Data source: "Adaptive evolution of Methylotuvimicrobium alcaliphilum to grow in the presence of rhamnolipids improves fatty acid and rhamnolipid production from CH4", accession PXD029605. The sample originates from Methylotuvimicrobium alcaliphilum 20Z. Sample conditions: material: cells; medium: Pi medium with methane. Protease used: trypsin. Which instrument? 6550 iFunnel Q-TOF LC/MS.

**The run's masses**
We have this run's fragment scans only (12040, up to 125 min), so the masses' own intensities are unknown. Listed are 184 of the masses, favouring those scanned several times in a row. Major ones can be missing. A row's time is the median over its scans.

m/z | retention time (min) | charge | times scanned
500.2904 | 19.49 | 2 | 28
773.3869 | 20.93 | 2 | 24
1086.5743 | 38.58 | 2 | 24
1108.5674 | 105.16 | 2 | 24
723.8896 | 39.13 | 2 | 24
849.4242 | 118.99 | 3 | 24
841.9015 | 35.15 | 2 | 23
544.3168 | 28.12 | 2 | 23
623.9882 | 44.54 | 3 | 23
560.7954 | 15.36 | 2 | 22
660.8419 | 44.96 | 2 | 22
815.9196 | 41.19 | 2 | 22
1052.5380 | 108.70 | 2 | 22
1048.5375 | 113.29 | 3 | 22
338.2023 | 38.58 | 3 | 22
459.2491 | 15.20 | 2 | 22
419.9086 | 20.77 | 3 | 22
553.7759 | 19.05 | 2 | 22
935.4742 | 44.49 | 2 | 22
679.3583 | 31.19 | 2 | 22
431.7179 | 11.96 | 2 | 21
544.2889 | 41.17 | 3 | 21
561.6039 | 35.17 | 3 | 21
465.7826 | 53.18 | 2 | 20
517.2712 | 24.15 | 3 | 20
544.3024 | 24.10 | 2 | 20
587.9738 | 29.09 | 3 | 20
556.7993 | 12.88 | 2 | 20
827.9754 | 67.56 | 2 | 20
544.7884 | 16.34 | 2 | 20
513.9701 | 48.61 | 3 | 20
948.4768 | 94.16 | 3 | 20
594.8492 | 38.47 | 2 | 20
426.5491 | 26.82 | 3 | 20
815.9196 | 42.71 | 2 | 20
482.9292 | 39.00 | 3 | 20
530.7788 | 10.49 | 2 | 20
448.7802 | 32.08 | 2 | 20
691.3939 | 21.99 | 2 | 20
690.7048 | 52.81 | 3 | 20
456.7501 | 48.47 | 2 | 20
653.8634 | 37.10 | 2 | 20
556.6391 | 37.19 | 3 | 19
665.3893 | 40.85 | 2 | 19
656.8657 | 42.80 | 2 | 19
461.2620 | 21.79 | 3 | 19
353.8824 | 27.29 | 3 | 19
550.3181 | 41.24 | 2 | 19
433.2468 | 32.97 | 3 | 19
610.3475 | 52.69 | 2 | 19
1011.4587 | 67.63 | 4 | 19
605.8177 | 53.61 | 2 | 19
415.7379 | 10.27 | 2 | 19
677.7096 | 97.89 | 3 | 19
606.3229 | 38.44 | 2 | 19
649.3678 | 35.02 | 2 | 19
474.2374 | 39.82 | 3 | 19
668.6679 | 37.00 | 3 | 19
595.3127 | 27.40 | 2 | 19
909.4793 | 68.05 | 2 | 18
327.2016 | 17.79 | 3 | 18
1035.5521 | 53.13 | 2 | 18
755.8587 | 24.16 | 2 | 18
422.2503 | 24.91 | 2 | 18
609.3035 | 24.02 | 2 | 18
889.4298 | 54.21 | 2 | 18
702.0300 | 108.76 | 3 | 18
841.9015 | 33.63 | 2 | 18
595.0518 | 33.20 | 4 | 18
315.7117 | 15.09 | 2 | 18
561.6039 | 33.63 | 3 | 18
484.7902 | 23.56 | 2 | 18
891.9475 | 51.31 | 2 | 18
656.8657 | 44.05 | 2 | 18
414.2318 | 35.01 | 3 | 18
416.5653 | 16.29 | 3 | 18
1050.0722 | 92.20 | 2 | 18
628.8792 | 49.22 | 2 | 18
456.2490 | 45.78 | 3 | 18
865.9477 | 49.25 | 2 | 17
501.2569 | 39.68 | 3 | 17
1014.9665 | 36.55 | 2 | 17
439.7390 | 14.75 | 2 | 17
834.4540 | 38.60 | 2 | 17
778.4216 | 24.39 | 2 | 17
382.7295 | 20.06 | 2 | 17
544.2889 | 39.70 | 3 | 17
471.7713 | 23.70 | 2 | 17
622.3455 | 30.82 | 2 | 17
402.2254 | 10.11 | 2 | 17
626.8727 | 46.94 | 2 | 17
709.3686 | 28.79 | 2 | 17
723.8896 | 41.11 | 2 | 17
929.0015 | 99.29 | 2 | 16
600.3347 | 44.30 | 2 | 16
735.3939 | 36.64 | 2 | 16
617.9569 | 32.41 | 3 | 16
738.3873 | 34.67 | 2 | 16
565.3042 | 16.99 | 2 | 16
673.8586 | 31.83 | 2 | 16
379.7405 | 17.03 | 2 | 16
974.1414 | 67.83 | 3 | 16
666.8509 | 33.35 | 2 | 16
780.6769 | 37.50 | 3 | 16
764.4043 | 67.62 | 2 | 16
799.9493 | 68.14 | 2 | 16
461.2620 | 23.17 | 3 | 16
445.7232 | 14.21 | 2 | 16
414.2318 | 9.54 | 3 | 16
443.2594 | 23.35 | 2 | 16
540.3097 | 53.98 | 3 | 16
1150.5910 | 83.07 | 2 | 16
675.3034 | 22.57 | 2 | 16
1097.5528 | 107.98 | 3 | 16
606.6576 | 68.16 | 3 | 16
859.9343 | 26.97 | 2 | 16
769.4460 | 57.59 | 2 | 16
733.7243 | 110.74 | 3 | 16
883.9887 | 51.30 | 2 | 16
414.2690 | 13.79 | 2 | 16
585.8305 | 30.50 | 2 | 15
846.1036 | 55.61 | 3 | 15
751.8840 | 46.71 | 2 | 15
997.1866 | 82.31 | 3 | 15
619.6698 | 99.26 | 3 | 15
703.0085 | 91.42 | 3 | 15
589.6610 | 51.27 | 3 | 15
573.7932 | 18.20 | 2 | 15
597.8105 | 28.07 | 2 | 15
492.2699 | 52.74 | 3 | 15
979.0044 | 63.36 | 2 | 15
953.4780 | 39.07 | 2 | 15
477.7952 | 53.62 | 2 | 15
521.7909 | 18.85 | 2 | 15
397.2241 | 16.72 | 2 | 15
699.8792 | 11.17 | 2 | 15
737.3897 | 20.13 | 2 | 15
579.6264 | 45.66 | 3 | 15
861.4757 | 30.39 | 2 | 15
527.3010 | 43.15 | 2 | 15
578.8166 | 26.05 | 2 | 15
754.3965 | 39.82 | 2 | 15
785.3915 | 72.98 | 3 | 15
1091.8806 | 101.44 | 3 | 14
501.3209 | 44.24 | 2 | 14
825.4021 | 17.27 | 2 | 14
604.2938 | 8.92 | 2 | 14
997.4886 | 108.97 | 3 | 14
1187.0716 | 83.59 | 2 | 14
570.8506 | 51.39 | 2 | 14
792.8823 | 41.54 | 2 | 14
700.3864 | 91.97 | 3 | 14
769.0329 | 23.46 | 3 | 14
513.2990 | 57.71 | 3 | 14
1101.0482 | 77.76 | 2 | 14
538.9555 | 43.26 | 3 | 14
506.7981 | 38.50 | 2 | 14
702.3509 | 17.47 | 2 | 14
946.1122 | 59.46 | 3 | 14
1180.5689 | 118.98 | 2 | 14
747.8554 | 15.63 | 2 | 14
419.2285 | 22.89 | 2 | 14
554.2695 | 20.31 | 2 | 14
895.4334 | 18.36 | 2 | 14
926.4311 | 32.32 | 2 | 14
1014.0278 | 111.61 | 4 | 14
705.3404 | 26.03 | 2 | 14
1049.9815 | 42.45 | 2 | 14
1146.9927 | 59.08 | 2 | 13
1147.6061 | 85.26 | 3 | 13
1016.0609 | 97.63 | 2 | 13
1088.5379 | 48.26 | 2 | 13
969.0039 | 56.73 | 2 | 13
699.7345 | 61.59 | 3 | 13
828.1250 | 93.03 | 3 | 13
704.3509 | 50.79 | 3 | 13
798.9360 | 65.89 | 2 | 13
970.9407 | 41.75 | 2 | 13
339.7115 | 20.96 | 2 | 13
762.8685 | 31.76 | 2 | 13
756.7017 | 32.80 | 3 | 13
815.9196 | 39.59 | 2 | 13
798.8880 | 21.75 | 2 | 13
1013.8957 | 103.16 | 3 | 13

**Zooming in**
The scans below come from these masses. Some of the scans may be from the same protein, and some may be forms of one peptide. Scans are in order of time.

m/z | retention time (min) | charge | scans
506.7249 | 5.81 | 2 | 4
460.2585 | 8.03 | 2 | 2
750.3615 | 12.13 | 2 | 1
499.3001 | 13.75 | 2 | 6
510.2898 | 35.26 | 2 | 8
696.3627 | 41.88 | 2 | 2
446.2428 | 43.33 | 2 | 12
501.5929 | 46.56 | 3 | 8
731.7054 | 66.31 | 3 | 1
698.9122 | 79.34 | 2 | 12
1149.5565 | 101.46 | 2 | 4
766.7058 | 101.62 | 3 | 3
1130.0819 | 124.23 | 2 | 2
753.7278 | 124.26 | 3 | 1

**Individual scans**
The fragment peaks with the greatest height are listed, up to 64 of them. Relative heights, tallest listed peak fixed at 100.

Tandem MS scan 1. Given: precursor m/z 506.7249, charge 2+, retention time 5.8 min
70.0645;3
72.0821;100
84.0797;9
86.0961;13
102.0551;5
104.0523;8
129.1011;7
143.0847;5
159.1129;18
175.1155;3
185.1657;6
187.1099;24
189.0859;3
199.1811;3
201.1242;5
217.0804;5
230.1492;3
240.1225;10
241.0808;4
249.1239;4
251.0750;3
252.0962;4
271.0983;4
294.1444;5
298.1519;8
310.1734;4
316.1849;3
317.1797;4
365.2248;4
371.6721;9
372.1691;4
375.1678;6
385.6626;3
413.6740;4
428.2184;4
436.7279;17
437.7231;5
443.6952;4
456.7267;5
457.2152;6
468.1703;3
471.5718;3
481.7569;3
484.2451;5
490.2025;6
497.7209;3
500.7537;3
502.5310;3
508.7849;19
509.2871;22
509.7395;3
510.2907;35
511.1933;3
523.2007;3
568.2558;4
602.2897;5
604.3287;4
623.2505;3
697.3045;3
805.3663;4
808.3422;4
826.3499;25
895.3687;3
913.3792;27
Proposed sequence: VSEEEEYK
Probability correct: 99%
Next best: none
From: Ammonium transporter (MEALZ_0858, G4T2R8)
Peak annotations: 310.1734 -> y2, 568.2558 -> y4, 697.3045 -> y5, 826.3499 -> y6, 413.6740 -> y6^2, 913.3792 -> y7, 187.1099 -> b2, 129.1011 -> y1-H2O, 808.3422 -> y6-H2O, 895.3687 -> y7-H2O, 159.1129 -> a2, 497.7209 -> prec-H2O^2, 189.0859 -> int(SE-CO), 217.0804 -> int(SE), 72.0821 -> immonium V, 84.0797 -> immonium K-NH3, 102.0551 -> immonium E

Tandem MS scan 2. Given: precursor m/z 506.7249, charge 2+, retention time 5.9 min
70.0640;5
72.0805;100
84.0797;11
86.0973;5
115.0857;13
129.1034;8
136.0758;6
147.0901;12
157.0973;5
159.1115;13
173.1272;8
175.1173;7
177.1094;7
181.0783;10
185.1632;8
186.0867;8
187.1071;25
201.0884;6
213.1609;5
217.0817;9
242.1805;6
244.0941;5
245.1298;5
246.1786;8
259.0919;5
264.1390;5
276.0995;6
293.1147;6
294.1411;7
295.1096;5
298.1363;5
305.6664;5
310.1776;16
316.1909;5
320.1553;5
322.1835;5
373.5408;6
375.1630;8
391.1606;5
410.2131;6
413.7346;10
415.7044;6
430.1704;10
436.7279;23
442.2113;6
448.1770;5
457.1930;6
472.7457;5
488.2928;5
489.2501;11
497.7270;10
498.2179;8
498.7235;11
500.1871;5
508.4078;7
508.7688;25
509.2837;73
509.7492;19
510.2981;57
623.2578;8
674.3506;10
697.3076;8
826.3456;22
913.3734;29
The same precursor as scan 1 and at about the same time. Shared peaks include that scan's b2, y2, y5, y6 and y7.
Proposed sequence: VSEEEEYK
Probability correct: 98%
Next best: none
From: Ammonium transporter (MEALZ_0858, G4T2R8)
Peak annotations: 310.1776 -> y2, 697.3076 -> y5, 826.3456 -> y6, 913.3734 -> y7, 457.1930 -> y7^2, 187.1071 -> b2, 129.1034 -> y1-H2O, 298.1363 -> b3-H2O, 159.1115 -> a2, 497.7270 -> prec-H2O^2, 498.2179 -> prec-NH3^2, 72.0805 -> immonium V, 84.0797 -> immonium K-NH3, 136.0758 -> immonium Y

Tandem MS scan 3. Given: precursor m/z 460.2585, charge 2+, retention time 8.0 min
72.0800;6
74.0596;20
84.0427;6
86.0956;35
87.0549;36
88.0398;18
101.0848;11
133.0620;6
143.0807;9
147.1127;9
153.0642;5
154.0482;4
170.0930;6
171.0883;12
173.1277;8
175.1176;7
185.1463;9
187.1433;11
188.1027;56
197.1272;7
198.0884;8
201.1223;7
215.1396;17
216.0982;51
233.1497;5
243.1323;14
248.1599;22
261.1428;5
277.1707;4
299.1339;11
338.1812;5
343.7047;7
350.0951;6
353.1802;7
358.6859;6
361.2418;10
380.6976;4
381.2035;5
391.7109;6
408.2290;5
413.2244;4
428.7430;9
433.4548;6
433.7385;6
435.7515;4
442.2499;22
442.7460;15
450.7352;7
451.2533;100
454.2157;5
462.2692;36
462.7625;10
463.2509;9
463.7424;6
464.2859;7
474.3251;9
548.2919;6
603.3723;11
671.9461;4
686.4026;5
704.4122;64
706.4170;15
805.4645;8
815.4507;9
Proposed sequence: NTTEILTK
Probability correct: 99%
Next best: none
From: Ammonium transporter (MEALZ_0858, G4T2R8)
Peak annotations: 147.1127 -> y1, 248.1599 -> y2, 361.2418 -> y3, 474.3251 -> y4, 603.3723 -> y5, 704.4122 -> y6, 805.4645 -> y7, 216.0982 -> b2, 686.4026 -> y6-H2O, 343.7047 -> y6-H2O^2, 198.0884 -> b2-H2O, 299.1339 -> b3-H2O, 87.0549 -> a1, 188.1027 -> a2, 451.2533 -> prec-H2O^2, 187.1433 -> int(LT-CO), 197.1272 -> int(LT-H2O), 215.1396 -> int(LT), 243.1323 -> int(EI), 74.0596 -> immonium T, 84.0427 -> immonium E-H2O, 86.0956 -> immonium L/I

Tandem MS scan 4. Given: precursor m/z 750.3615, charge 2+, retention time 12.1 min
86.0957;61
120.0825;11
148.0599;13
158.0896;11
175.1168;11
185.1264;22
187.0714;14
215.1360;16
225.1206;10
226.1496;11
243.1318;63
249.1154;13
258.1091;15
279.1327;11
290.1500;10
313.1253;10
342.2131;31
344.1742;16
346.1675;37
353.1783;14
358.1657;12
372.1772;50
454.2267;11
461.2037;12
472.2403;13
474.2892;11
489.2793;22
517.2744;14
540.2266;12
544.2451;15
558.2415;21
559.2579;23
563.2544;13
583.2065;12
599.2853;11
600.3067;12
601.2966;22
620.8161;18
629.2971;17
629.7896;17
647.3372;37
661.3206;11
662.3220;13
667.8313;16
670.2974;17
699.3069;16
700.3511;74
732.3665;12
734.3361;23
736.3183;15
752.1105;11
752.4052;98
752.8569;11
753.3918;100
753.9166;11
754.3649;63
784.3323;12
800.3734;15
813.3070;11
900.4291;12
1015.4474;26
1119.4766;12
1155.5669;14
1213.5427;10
Proposed sequence: IEELDAEPKEPTE
Probability correct: 90%
Next best: none
From: ATP-dependent protease subunit HslV (hslV, G4SVW6)
Peak annotations: 148.0599 -> y1, 346.1675 -> y3, 700.3511 -> y6, 900.4291 -> y8, 1015.4474 -> y9, 629.2971 -> y11^2, 243.1318 -> b2, 372.1772 -> b3, 800.3734 -> b7, 225.1206 -> b2-H2O, 667.8313 -> b12-H2O^2, 215.1360 -> a2, 86.0957 -> immonium L/I

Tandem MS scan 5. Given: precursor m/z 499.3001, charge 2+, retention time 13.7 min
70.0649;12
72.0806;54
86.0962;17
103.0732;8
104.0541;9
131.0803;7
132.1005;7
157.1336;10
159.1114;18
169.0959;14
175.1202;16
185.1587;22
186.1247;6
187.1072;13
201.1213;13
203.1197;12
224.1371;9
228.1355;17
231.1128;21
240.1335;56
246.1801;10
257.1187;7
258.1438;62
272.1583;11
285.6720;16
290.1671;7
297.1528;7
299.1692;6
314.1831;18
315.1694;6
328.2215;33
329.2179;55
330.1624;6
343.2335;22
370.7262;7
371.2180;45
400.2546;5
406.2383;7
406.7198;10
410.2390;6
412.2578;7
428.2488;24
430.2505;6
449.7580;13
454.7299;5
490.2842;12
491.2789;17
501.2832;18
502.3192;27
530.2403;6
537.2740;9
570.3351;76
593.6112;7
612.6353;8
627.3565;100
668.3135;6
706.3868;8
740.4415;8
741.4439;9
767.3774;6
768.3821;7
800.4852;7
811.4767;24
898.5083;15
Proposed sequence: none found

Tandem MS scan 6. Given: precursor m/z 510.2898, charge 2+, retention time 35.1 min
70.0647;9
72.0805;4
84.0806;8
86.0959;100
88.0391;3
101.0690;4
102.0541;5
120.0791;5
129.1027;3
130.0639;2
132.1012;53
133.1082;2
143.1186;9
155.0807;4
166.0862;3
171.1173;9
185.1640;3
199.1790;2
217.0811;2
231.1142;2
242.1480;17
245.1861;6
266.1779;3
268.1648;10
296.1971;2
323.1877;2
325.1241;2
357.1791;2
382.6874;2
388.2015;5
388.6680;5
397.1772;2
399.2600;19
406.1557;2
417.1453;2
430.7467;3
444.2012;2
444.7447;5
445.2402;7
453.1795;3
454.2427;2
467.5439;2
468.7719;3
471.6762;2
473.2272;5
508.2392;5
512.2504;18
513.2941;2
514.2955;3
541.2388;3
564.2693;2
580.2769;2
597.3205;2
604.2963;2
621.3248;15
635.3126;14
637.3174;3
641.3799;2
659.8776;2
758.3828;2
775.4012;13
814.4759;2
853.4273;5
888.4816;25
Proposed sequence: KYSELPGLI
Probability correct: 99%
Next best: none
From: Uncharacterized protein (MEALZ_4035, G4T1E2)
Peak annotations: 132.1012 -> y1, 245.1861 -> y2, 399.2600 -> y4, 641.3799 -> y6, 508.2392 -> b4, 621.3248 -> b5, 775.4012 -> b7, 388.2015 -> b7^2, 888.4816 -> b8, 444.7447 -> b8^2, 604.2963 -> b5-NH3, 155.0807 -> int(PG), 217.0811 -> int(SE), 268.1648 -> int(LPG), 70.0647 -> immonium P, 84.0806 -> immonium K-NH3, 86.0959 -> immonium L/I, 102.0541 -> immonium E

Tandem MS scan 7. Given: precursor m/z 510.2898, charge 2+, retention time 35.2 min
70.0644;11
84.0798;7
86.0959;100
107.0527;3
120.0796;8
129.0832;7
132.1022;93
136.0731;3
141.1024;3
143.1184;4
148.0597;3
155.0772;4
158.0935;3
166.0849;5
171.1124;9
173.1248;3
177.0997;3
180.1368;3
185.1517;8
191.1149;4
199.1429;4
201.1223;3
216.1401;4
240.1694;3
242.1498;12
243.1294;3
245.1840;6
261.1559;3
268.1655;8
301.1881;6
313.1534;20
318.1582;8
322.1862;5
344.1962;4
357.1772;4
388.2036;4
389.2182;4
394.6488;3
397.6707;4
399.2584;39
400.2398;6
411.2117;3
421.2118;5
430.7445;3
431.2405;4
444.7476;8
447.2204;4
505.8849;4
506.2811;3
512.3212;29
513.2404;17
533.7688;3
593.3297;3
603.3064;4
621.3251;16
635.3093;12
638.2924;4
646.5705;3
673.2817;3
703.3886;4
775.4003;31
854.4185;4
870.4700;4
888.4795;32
The same precursor as scan 6 and at about the same time. Recurring here: scan 6's b5, b7, b7^2, b8, b8^2, y1, y2 and y4.
Proposed sequence: KYSELPGLI
Probability correct: 75%
Next best: other (25%)
From: Uncharacterized protein (MEALZ_4035, G4T1E2), if the peptide is right
Peak annotations: 132.1022 -> y1, 245.1840 -> y2, 399.2584 -> y4, 621.3251 -> b5, 775.4003 -> b7, 388.2036 -> b7^2, 888.4795 -> b8, 444.7476 -> b8^2, 603.3064 -> b5-H2O, 870.4700 -> b8-H2O, 593.3297 -> a5, 143.1184 -> int(GL-CO), 171.1124 -> int(GL), 268.1655 -> int(LPG), 70.0644 -> immonium P, 84.0798 -> immonium K-NH3, 86.0959 -> immonium L/I, 136.0731 -> immonium Y

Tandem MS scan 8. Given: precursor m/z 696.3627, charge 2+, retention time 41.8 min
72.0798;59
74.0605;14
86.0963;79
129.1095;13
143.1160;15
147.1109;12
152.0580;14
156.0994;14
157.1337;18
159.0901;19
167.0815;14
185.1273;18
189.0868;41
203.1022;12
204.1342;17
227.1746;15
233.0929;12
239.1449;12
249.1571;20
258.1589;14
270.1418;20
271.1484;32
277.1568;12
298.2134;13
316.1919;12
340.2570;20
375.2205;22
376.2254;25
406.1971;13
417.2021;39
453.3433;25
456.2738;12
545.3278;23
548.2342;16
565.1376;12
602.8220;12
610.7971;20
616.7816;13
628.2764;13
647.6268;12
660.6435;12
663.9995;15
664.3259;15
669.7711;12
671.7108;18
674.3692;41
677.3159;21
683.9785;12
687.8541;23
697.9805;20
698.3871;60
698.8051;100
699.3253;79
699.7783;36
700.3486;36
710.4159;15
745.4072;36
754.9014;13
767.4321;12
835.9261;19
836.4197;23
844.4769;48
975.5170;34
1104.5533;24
Proposed sequence: TSVEMVAEGLIDK
Probability correct: 90%
Next best: none
From: Pyruvate, phosphate dikinase (PPDK, G4T0V6)
Peak annotations: 147.1109 -> y1, 375.2205 -> y3, 545.3278 -> y5, 674.3692 -> y6, 745.4072 -> y7, 844.4769 -> y8, 975.5170 -> y9, 1104.5533 -> y10, 189.0868 -> b2, 417.2021 -> b4, 548.2342 -> b5, 270.1418 -> b3-H2O, 74.0605 -> a1, 72.0798 -> immonium V, 86.0963 -> immonium L/I

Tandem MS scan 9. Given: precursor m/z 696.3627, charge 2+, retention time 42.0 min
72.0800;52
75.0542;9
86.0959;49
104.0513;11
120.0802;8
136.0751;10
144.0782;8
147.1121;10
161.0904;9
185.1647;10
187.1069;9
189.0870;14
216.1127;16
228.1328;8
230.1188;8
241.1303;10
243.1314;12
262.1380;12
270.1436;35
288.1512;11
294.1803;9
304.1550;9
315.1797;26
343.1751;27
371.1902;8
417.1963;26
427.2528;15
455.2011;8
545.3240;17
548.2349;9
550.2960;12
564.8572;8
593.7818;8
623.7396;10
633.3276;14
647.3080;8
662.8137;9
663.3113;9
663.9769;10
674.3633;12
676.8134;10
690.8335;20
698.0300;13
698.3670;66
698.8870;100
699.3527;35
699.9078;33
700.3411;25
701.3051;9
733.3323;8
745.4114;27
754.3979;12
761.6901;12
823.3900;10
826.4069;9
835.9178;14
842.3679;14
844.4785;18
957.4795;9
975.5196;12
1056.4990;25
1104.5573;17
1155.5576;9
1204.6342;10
Same precursor as scan 8 and at about the same time. The peaks in common include that scan's b5, y1, y5, y6, y7, y8, y9 and y10.
Proposed sequence: TSVEMVAEGLIDK
Probability correct: 90%
Next best: none
From: Pyruvate, phosphate dikinase (PPDK, G4T0V6)
Peak annotations: 147.1121 -> y1, 262.1380 -> y2, 545.3240 -> y5, 674.3633 -> y6, 745.4114 -> y7, 844.4785 -> y8, 975.5196 -> y9, 1104.5573 -> y10, 189.0870 -> b2, 288.1512 -> b3, 417.1963 -> b4, 548.2349 -> b5, 647.3080 -> b6, 270.1436 -> b3-H2O, 700.3411 -> b7-H2O, 161.0904 -> a2, 371.1902 -> int(AEGL), 72.0800 -> immonium V, 86.0959 -> immonium L/I, 104.0513 -> immonium M

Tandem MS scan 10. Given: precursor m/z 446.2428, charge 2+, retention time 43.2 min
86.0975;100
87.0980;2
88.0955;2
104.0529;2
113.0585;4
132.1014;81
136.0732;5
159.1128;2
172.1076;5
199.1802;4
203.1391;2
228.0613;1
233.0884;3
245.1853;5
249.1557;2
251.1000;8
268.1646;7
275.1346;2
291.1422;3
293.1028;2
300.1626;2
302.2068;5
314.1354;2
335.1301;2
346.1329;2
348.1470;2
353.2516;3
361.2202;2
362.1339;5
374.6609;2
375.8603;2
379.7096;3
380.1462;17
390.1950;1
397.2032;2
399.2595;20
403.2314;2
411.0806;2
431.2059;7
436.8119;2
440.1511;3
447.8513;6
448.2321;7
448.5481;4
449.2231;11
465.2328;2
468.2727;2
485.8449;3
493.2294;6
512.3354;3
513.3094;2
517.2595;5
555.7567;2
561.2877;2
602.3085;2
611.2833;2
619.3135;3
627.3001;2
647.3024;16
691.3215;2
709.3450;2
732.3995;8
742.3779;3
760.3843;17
Compared with scan 6, the neutral mass is about 128.09 Da lighter. Recurring here: scan 6's y1, y2 and y4. Moved by the same mass: scan 6's b4 to 380.1462 (b3 here), b5 to 493.2294 (b4 here), b7 to 647.3024 (b6 here), b8 to 760.3843 (b7 here).
Proposed sequence: YSELPGLI
Probability correct: 99%
Next best: none
From: Uncharacterized protein (MEALZ_4035, G4T1E2)
Peak annotations: 132.1014 -> y1, 245.1853 -> y2, 302.2068 -> y3, 399.2595 -> y4, 251.1000 -> b2, 380.1462 -> b3, 493.2294 -> b4, 647.3024 -> b6, 760.3843 -> b7, 233.0884 -> b2-H2O, 362.1339 -> b3-H2O, 742.3779 -> b7-H2O, 465.2328 -> a4, 268.1646 -> int(LPG), 86.0975 -> immonium L/I, 136.0732 -> immonium Y

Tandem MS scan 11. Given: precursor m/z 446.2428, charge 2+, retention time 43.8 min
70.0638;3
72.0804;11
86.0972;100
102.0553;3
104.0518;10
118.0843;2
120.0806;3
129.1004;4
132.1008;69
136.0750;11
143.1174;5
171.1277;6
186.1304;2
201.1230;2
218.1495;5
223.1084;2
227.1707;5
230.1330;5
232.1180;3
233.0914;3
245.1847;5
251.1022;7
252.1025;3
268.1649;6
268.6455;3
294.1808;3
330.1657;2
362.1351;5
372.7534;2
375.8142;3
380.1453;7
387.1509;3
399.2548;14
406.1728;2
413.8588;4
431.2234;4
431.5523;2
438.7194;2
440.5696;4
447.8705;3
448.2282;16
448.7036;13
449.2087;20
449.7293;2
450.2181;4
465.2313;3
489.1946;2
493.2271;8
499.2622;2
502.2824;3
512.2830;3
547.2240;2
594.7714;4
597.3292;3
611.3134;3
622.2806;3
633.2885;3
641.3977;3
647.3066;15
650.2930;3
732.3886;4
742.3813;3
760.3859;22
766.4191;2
Same precursor as scan 10. Shared peaks include that scan's b2, b3, b4, b6, b7, y1, y2 and y4.
Proposed sequence: YSELPGLI
Probability correct: 98%
Next best: none
From: Uncharacterized protein (MEALZ_4035, G4T1E2)
Peak annotations: 132.1008 -> y1, 245.1847 -> y2, 399.2548 -> y4, 641.3977 -> y6, 251.1022 -> b2, 380.1453 -> b3, 493.2271 -> b4, 647.3066 -> b6, 760.3859 -> b7, 233.0914 -> b2-H2O, 362.1351 -> b3-H2O, 742.3813 -> b7-H2O, 223.1084 -> a2, 465.2313 -> a4, 732.3886 -> a7, 268.1649 -> int(LPG), 330.1657 -> int(SEL), 70.0638 -> immonium P, 86.0972 -> immonium L/I, 102.0553 -> immonium E, 136.0750 -> immonium Y

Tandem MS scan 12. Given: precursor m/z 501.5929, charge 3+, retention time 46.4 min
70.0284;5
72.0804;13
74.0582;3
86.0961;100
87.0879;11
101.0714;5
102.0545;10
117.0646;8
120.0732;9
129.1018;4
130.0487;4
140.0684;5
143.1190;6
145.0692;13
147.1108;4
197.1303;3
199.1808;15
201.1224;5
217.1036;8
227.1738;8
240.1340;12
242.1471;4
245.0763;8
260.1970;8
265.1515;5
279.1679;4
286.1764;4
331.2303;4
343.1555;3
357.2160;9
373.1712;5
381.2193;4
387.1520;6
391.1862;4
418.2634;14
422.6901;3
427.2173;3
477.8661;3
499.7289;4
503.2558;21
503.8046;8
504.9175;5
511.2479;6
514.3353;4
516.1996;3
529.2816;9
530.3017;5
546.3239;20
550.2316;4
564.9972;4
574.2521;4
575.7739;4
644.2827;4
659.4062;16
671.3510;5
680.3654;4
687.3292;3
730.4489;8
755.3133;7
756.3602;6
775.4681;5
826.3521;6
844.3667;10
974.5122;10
Proposed sequence: GSLDGVDEALQSALK
Probability correct: 99%
Next best: none
From: Uncharacterized protein (MEALZ_4035, G4T1E2)
Peak annotations: 147.1108 -> y1, 260.1970 -> y2, 331.2303 -> y3, 418.2634 -> y4, 546.3239 -> y5, 659.4062 -> y6, 730.4489 -> y7, 974.5122 -> y9, 373.1712 -> b4, 644.2827 -> b7, 844.3667 -> b9, 129.1018 -> y1-H2O, 201.1224 -> y4-NH3^2, 265.1515 -> y5-NH3^2, 357.2160 -> y7-NH3^2, 671.3510 -> y13-NH3^2, 240.1340 -> b3-H2O, 511.2479 -> b6-H2O, 755.3133 -> b8-H2O, 826.3521 -> b9-H2O, 117.0646 -> a2, 242.1471 -> int(LQ), 245.0763 -> int(DE), 387.1520 -> int(DGVD), 72.0804 -> immonium V, 86.0961 -> immonium L/I, 101.0714 -> immonium Q, 102.0545 -> immonium E

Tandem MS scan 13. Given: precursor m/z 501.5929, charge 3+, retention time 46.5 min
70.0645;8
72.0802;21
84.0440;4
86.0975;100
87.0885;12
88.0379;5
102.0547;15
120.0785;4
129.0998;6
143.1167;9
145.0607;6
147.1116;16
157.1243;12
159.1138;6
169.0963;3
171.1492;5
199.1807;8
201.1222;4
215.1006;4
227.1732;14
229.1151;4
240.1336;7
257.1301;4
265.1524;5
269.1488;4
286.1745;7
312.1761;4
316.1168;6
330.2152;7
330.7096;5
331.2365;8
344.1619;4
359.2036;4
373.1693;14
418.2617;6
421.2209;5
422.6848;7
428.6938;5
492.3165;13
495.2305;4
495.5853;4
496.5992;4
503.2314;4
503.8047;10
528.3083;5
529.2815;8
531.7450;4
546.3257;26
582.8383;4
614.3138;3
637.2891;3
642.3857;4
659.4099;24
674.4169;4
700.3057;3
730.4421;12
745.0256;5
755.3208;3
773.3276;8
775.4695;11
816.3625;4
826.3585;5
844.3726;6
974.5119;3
The same precursor as scan 12 and at about the same time. The peaks in common include that scan's b9, y1, y3, y4, y5, y6, y7 and y9.
Proposed sequence: GSLDGVDEALQSALK
Probability correct: 99%
Next best: none
From: Uncharacterized protein (MEALZ_4035, G4T1E2)
Peak annotations: 147.1116 -> y1, 331.2365 -> y3, 418.2617 -> y4, 546.3257 -> y5, 659.4099 -> y6, 730.4421 -> y7, 974.5119 -> y9, 145.0607 -> b2, 373.1693 -> b4, 773.3276 -> b8, 844.3726 -> b9, 201.1222 -> y4-NH3^2, 528.3083 -> y5-H2O, 265.1524 -> y5-NH3^2, 642.3857 -> y6-NH3, 614.3138 -> y12-H2O^2, 240.1336 -> b3-H2O, 755.3208 -> b8-H2O, 826.3585 -> b9-H2O, 495.5853 -> prec-H2O^3, 215.1006 -> int(VD), 72.0802 -> immonium V, 84.0440 -> immonium E-H2O, 86.0975 -> immonium L/I, 88.0379 -> immonium D, 102.0547 -> immonium E

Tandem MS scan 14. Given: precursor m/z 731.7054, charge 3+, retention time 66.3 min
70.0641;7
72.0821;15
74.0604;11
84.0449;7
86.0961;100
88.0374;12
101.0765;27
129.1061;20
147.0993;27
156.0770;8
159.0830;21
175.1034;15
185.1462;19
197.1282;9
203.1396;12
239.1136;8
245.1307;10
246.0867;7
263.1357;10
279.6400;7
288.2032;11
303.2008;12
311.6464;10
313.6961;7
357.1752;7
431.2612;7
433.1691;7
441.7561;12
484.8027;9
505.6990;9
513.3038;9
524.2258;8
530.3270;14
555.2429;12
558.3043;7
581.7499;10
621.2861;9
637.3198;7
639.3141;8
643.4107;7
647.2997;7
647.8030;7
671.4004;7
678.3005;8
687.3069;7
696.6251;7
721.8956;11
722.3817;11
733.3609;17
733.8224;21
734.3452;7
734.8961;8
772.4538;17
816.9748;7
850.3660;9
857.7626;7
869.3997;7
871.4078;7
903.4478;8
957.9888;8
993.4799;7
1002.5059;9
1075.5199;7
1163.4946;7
Proposed sequence: TGTDFVNETGSALQEIVQGVK
Probability correct: 90%
Next best: none
From: Methyl-accepting chemotaxis sensory transducer with Pas/Pac sensor (MEALZ_2872, G4T0E6)
Peak annotations: 74.0604 -> y1^2, 303.2008 -> y3, 431.2612 -> y4, 530.3270 -> y5, 643.4107 -> y6, 772.4538 -> y7, 621.2861 -> b6, 513.3038 -> y5-NH3, 313.6961 -> y6-NH3^2, 441.7561 -> y8-H2O^2, 1163.4946 -> b12-NH3, 72.0821 -> immonium V, 84.0449 -> immonium E-H2O, 86.0961 -> immonium L/I

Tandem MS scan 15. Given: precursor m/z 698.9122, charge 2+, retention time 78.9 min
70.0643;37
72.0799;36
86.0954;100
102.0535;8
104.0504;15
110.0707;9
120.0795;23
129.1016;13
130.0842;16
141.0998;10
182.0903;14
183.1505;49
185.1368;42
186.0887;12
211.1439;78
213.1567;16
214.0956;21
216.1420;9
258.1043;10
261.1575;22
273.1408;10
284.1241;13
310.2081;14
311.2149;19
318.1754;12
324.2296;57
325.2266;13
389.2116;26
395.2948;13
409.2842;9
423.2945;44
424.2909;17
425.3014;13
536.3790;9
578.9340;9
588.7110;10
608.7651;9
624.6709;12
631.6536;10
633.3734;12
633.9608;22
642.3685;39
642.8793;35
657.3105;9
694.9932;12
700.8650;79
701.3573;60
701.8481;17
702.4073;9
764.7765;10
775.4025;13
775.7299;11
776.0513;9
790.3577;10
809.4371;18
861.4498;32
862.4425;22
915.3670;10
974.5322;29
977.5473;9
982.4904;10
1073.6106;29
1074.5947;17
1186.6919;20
Proposed sequence: LPLVIDMILAGNK
Probability correct: 99%
Next best: none
From: Pyruvate, phosphate dikinase (PPDK, G4T0V6)
Peak annotations: 261.1575 -> y2, 318.1754 -> y3, 389.2116 -> y4, 861.4498 -> y8, 974.5322 -> y9, 1073.6106 -> y10, 1186.6919 -> y11, 642.3685 -> y12^2, 211.1439 -> b2, 324.2296 -> b3, 423.2945 -> b4, 536.3790 -> b5, 129.1016 -> y1-H2O, 130.0842 -> y1-NH3, 633.3734 -> y12-H2O^2, 183.1505 -> a2, 70.0643 -> immonium P, 72.0799 -> immonium V, 86.0954 -> immonium L/I, 104.0504 -> immonium M

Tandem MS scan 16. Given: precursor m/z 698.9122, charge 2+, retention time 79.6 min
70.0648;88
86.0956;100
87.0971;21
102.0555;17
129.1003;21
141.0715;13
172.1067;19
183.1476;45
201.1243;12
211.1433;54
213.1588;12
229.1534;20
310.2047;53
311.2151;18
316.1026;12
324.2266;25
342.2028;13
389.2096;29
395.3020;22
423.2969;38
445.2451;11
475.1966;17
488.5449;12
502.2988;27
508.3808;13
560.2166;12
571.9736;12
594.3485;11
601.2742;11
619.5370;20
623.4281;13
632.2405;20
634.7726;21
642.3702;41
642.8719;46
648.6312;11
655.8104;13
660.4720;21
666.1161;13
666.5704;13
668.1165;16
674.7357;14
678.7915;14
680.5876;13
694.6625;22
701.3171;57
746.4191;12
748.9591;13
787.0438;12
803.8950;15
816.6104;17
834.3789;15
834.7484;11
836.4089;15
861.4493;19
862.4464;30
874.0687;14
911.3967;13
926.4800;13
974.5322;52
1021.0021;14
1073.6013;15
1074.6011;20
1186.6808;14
Same precursor as scan 15. Recurring here: scan 15's b3, b4, y4, y8, y9, y10, y11 and y12^2.
Proposed sequence: LPLVIDMILAGNK
Probability correct: 99%
Next best: none
From: Pyruvate, phosphate dikinase (PPDK, G4T0V6)
Peak annotations: 389.2096 -> y4, 502.2988 -> y5, 746.4191 -> y7, 861.4493 -> y8, 974.5322 -> y9, 1073.6013 -> y10, 1186.6808 -> y11, 642.3702 -> y12^2, 211.1433 -> b2, 324.2266 -> b3, 423.2969 -> b4, 129.1003 -> y1-H2O, 183.1476 -> a2, 395.3020 -> a4, 70.0648 -> immonium P, 86.0956 -> immonium L/I, 642.8719 -> y12^2 isotope

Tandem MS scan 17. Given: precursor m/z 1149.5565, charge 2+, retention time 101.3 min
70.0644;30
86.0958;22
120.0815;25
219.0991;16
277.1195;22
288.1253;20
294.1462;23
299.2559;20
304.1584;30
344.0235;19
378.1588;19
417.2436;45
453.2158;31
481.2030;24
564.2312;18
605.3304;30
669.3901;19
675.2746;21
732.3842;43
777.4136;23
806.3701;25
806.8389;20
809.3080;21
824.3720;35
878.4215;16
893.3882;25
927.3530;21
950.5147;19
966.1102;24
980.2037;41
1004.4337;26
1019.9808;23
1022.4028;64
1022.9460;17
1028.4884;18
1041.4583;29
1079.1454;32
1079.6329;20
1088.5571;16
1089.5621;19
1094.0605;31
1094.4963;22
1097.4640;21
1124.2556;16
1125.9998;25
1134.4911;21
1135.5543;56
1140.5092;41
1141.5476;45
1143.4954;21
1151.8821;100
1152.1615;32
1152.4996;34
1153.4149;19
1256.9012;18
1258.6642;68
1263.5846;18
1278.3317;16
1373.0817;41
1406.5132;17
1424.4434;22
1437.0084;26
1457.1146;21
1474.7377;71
Proposed sequence: EGFFETLSEGINELTDVIER
Probability correct: 90%
Next best: none
From: Methyl-accepting chemotaxis sensory transducer with Pas/Pac sensor (MEALZ_2872, G4T0E6)
Peak annotations: 304.1584 -> y2, 417.2436 -> y3, 732.3842 -> y6, 1088.5571 -> y9, 1258.6642 -> y11, 1474.7377 -> y13, 481.2030 -> b4, 824.3720 -> b7, 1097.4640 -> b10, 806.3701 -> b7-H2O, 893.3882 -> b8-H2O, 86.0958 -> immonium L/I, 120.0815 -> immonium F, 1089.5621 -> y9 isotope

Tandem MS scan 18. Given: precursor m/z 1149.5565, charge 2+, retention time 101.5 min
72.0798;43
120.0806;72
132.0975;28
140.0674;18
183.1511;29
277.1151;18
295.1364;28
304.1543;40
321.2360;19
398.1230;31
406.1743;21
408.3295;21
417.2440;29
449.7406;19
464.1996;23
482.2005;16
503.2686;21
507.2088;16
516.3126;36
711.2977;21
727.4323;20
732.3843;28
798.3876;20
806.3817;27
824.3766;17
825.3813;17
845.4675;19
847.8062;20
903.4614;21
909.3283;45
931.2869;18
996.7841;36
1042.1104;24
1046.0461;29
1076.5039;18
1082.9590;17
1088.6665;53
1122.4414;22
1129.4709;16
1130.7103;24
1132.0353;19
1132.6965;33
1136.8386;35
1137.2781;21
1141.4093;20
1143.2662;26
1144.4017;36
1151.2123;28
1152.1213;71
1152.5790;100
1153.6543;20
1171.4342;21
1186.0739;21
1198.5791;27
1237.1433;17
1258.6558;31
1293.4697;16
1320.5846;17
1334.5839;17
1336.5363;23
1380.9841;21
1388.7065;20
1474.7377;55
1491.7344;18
The same precursor as scan 17 and at about the same time. Shared peaks include scan 17's b7, y3, y6, y11 and y13.
Proposed sequence: EGFFETLSEGINELTDVIER
Probability correct: 90%
Next best: none
From: Methyl-accepting chemotaxis sensory transducer with Pas/Pac sensor (MEALZ_2872, G4T0E6)
Peak annotations: 417.2440 -> y3, 516.3126 -> y4, 732.3843 -> y6, 845.4675 -> y7, 1258.6558 -> y11, 1474.7377 -> y13, 711.2977 -> b6, 824.3766 -> b7, 72.0798 -> immonium V, 120.0806 -> immonium F, 825.3813 -> b7 isotope

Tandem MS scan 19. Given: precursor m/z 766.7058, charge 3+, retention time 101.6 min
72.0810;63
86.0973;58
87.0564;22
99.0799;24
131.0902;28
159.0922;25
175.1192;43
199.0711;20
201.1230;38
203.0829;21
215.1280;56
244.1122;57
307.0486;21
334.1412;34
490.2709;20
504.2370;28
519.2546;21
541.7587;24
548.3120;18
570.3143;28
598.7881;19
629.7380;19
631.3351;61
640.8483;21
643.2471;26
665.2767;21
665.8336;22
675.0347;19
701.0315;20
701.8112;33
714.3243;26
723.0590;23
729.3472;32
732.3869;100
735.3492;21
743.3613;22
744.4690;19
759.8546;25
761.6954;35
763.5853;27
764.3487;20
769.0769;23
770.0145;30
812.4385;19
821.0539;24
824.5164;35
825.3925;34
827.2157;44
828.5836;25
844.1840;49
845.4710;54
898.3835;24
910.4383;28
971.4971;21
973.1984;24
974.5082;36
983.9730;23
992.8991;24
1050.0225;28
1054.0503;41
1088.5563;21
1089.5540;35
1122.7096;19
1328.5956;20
Proposed sequence: EGFFETLSEGINELTDVIER
Probability correct: 90%
Next best: none
From: Methyl-accepting chemotaxis sensory transducer with Pas/Pac sensor (MEALZ_2872, G4T0E6)
Peak annotations: 175.1192 -> y1, 631.3351 -> y5, 732.3869 -> y6, 845.4710 -> y7, 974.5082 -> y8, 1088.5563 -> y9, 334.1412 -> b3, 729.3472 -> y13-NH3^2, 72.0810 -> immonium V, 86.0973 -> immonium L/I, 87.0564 -> immonium N

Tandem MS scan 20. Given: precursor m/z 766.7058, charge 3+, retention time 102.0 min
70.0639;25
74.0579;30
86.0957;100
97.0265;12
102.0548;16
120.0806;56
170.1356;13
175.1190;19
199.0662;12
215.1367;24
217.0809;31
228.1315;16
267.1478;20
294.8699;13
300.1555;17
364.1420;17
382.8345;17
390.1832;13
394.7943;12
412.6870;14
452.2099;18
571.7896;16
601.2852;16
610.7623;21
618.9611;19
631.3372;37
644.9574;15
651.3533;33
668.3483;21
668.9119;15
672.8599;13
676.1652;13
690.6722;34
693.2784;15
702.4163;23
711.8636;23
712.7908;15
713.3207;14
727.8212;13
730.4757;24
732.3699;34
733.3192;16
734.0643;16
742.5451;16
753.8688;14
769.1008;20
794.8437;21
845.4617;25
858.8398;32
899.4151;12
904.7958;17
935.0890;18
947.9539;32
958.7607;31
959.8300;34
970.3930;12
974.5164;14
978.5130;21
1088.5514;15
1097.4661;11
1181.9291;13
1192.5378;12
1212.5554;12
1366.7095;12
The same precursor as scan 19 and at about the same time. Recurring here: scan 19's y1, y5, y6, y7, y8 and y9.
Proposed sequence: EGFFETLSEGINELTDVIER
Probability correct: 90%
Next best: none
From: Methyl-accepting chemotaxis sensory transducer with Pas/Pac sensor (MEALZ_2872, G4T0E6)
Peak annotations: 175.1190 -> y1, 631.3372 -> y5, 732.3699 -> y6, 845.4617 -> y7, 974.5164 -> y8, 1088.5514 -> y9, 1097.4661 -> b10, 693.2784 -> b6-H2O, 1192.5378 -> b11-H2O, 102.0548 -> a1, 300.1555 -> int(EGI), 86.0957 -> immonium L/I, 120.0806 -> immonium F

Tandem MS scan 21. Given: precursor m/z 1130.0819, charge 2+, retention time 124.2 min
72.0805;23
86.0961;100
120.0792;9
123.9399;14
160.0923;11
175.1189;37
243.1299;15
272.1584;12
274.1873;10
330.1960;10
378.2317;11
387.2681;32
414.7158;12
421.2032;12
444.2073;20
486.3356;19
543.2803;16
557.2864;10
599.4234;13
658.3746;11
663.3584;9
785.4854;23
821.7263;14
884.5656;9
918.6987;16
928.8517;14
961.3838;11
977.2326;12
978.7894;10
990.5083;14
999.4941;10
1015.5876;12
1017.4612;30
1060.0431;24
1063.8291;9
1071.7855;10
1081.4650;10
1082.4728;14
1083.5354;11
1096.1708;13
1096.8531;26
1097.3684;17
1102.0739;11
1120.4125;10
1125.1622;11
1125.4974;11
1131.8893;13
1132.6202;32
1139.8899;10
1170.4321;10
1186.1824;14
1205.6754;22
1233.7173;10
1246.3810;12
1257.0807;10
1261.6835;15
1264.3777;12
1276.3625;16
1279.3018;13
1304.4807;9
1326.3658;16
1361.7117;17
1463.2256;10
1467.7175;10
Proposed sequence: VDTQVLDDIMNMVGELVLVR
Probability correct: 99%
Next best: none
From: Chemotaxis protein CheA (MEALZ_3156, G4T376)
Peak annotations: 175.1189 -> y1, 274.1873 -> y2, 387.2681 -> y3, 486.3356 -> y4, 599.4234 -> y5, 785.4854 -> y7, 884.5656 -> y8, 1015.5876 -> y9, 444.2073 -> b4, 543.2803 -> b5, 999.4941 -> b9, 72.0805 -> immonium V, 86.0961 -> immonium L/I

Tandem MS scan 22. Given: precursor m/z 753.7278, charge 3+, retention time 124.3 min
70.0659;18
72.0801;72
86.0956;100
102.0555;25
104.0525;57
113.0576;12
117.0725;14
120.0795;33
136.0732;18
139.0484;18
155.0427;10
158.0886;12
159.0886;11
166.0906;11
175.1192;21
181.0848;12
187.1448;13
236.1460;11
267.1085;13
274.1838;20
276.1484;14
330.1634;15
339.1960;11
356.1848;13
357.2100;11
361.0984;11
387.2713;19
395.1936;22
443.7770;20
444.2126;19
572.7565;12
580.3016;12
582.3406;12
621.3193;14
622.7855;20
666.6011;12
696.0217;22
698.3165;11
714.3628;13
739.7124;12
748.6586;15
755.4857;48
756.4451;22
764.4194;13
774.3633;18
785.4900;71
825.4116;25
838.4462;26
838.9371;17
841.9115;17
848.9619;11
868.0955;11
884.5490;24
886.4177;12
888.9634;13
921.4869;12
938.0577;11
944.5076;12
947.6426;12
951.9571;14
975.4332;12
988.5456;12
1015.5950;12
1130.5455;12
Same neutral mass as scan 21, in a different charge state and at about the same time. The peaks in common include scan 21's b4, y1, y2, y3, y7, y8 and y9.
Proposed sequence: VDTQVLDDIMNMVGELVLVR
Probability correct: 90%
Next best: none
From: Chemotaxis protein CheA (MEALZ_3156, G4T376)
Peak annotations: 175.1192 -> y1, 274.1838 -> y2, 387.2713 -> y3, 785.4900 -> y7, 884.5490 -> y8, 1015.5950 -> y9, 444.2126 -> b4, 886.4177 -> b8, 1130.5455 -> b10, 72.0801 -> immonium V, 86.0956 -> immonium L/I, 102.0555 -> immonium E, 104.0525 -> immonium M

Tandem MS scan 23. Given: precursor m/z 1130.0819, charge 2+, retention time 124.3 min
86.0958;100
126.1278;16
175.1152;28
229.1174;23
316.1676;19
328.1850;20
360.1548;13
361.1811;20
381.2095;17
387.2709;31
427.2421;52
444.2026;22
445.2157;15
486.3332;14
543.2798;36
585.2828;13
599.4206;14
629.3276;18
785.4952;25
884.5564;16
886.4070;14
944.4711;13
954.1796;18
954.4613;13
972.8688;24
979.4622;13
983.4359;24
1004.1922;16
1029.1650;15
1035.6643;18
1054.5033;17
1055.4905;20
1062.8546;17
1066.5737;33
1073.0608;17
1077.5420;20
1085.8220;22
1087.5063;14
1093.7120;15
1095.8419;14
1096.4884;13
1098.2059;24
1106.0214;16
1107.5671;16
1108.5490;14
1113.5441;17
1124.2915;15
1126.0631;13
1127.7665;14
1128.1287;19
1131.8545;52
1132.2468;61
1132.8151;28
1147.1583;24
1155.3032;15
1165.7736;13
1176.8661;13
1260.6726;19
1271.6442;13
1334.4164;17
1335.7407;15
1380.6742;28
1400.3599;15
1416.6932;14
The same precursor as scan 21 and at about the same time. The peaks in common include that scan's b4, b5, y1, y3, y4, y5, y7 and y8.
Proposed sequence: VDTQVLDDIMNMVGELVLVR
Probability correct: 90%
Next best: none
From: Chemotaxis protein CheA (MEALZ_3156, G4T376)
Peak annotations: 175.1152 -> y1, 387.2709 -> y3, 486.3332 -> y4, 599.4206 -> y5, 785.4952 -> y7, 884.5564 -> y8, 1260.6726 -> y11, 444.2026 -> b4, 543.2798 -> b5, 886.4070 -> b8, 328.1850 -> int(VLD), 360.1548 -> int(DIM), 86.0958 -> immonium L/I

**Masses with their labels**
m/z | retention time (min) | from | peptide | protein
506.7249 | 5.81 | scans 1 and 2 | VSEEEEYK | Ammonium transporter (G4T2R8)
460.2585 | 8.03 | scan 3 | NTTEILTK | Ammonium transporter (G4T2R8)
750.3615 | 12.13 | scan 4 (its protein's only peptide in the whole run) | IEELDAEPKEPTE | hslV (rests on one peptide)
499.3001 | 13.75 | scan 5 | not assigned | -
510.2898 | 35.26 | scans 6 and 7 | KYSELPGLI | Uncharacterized protein (G4T1E2)
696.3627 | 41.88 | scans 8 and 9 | TSVEMVAEGLIDK | PPDK
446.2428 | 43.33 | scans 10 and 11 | YSELPGLI | Uncharacterized protein (G4T1E2)
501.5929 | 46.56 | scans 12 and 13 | GSLDGVDEALQSALK | Uncharacterized protein (G4T1E2)
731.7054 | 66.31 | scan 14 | TGTDFVNETGSALQEIVQGVK | Methyl-accepting chemotaxis sensory transducer with Pas/Pac sensor (G4T0E6)
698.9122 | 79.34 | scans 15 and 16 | LPLVIDMILAGNK | PPDK
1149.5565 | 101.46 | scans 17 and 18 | EGFFETLSEGINELTDVIER | Methyl-accepting chemotaxis sensory transducer with Pas/Pac sensor (G4T0E6)
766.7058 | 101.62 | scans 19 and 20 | EGFFETLSEGINELTDVIER | Methyl-accepting chemotaxis sensory transducer with Pas/Pac sensor (G4T0E6)
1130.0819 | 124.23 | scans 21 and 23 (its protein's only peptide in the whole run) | VDTQVLDDIMNMVGELVLVR | Chemotaxis protein CheA (G4T376) (rests on one peptide)
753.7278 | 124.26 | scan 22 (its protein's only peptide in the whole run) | VDTQVLDDIMNMVGELVLVR | Chemotaxis protein CheA (G4T376) (rests on one peptide)

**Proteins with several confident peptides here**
- Scans 1, 2 and 3: 2 peptides of Ammonium transporter (MEALZ_0858, G4T2R8). These scans cover residues 42-49 and 389-396 of its 418 residues.
- Scans 6, 10, 11, 12 and 13: 3 peptides of Uncharacterized protein (MEALZ_4035, G4T1E2). These scans cover residues 105-128 of its 128 residues. Scan 7 may belong here too.
- Scans 8, 9, 15 and 16: 2 peptides of Pyruvate, phosphate dikinase (PPDK, G4T0V6). These scans cover residues 350-362 and 571-583 of its 916 residues.
- Scans 14, 17, 18, 19 and 20: 2 peptides of Methyl-accepting chemotaxis sensory transducer with Pas/Pac sensor (MEALZ_2872, G4T0E6). These scans cover residues 413-432 and 642-662 of its 787 residues.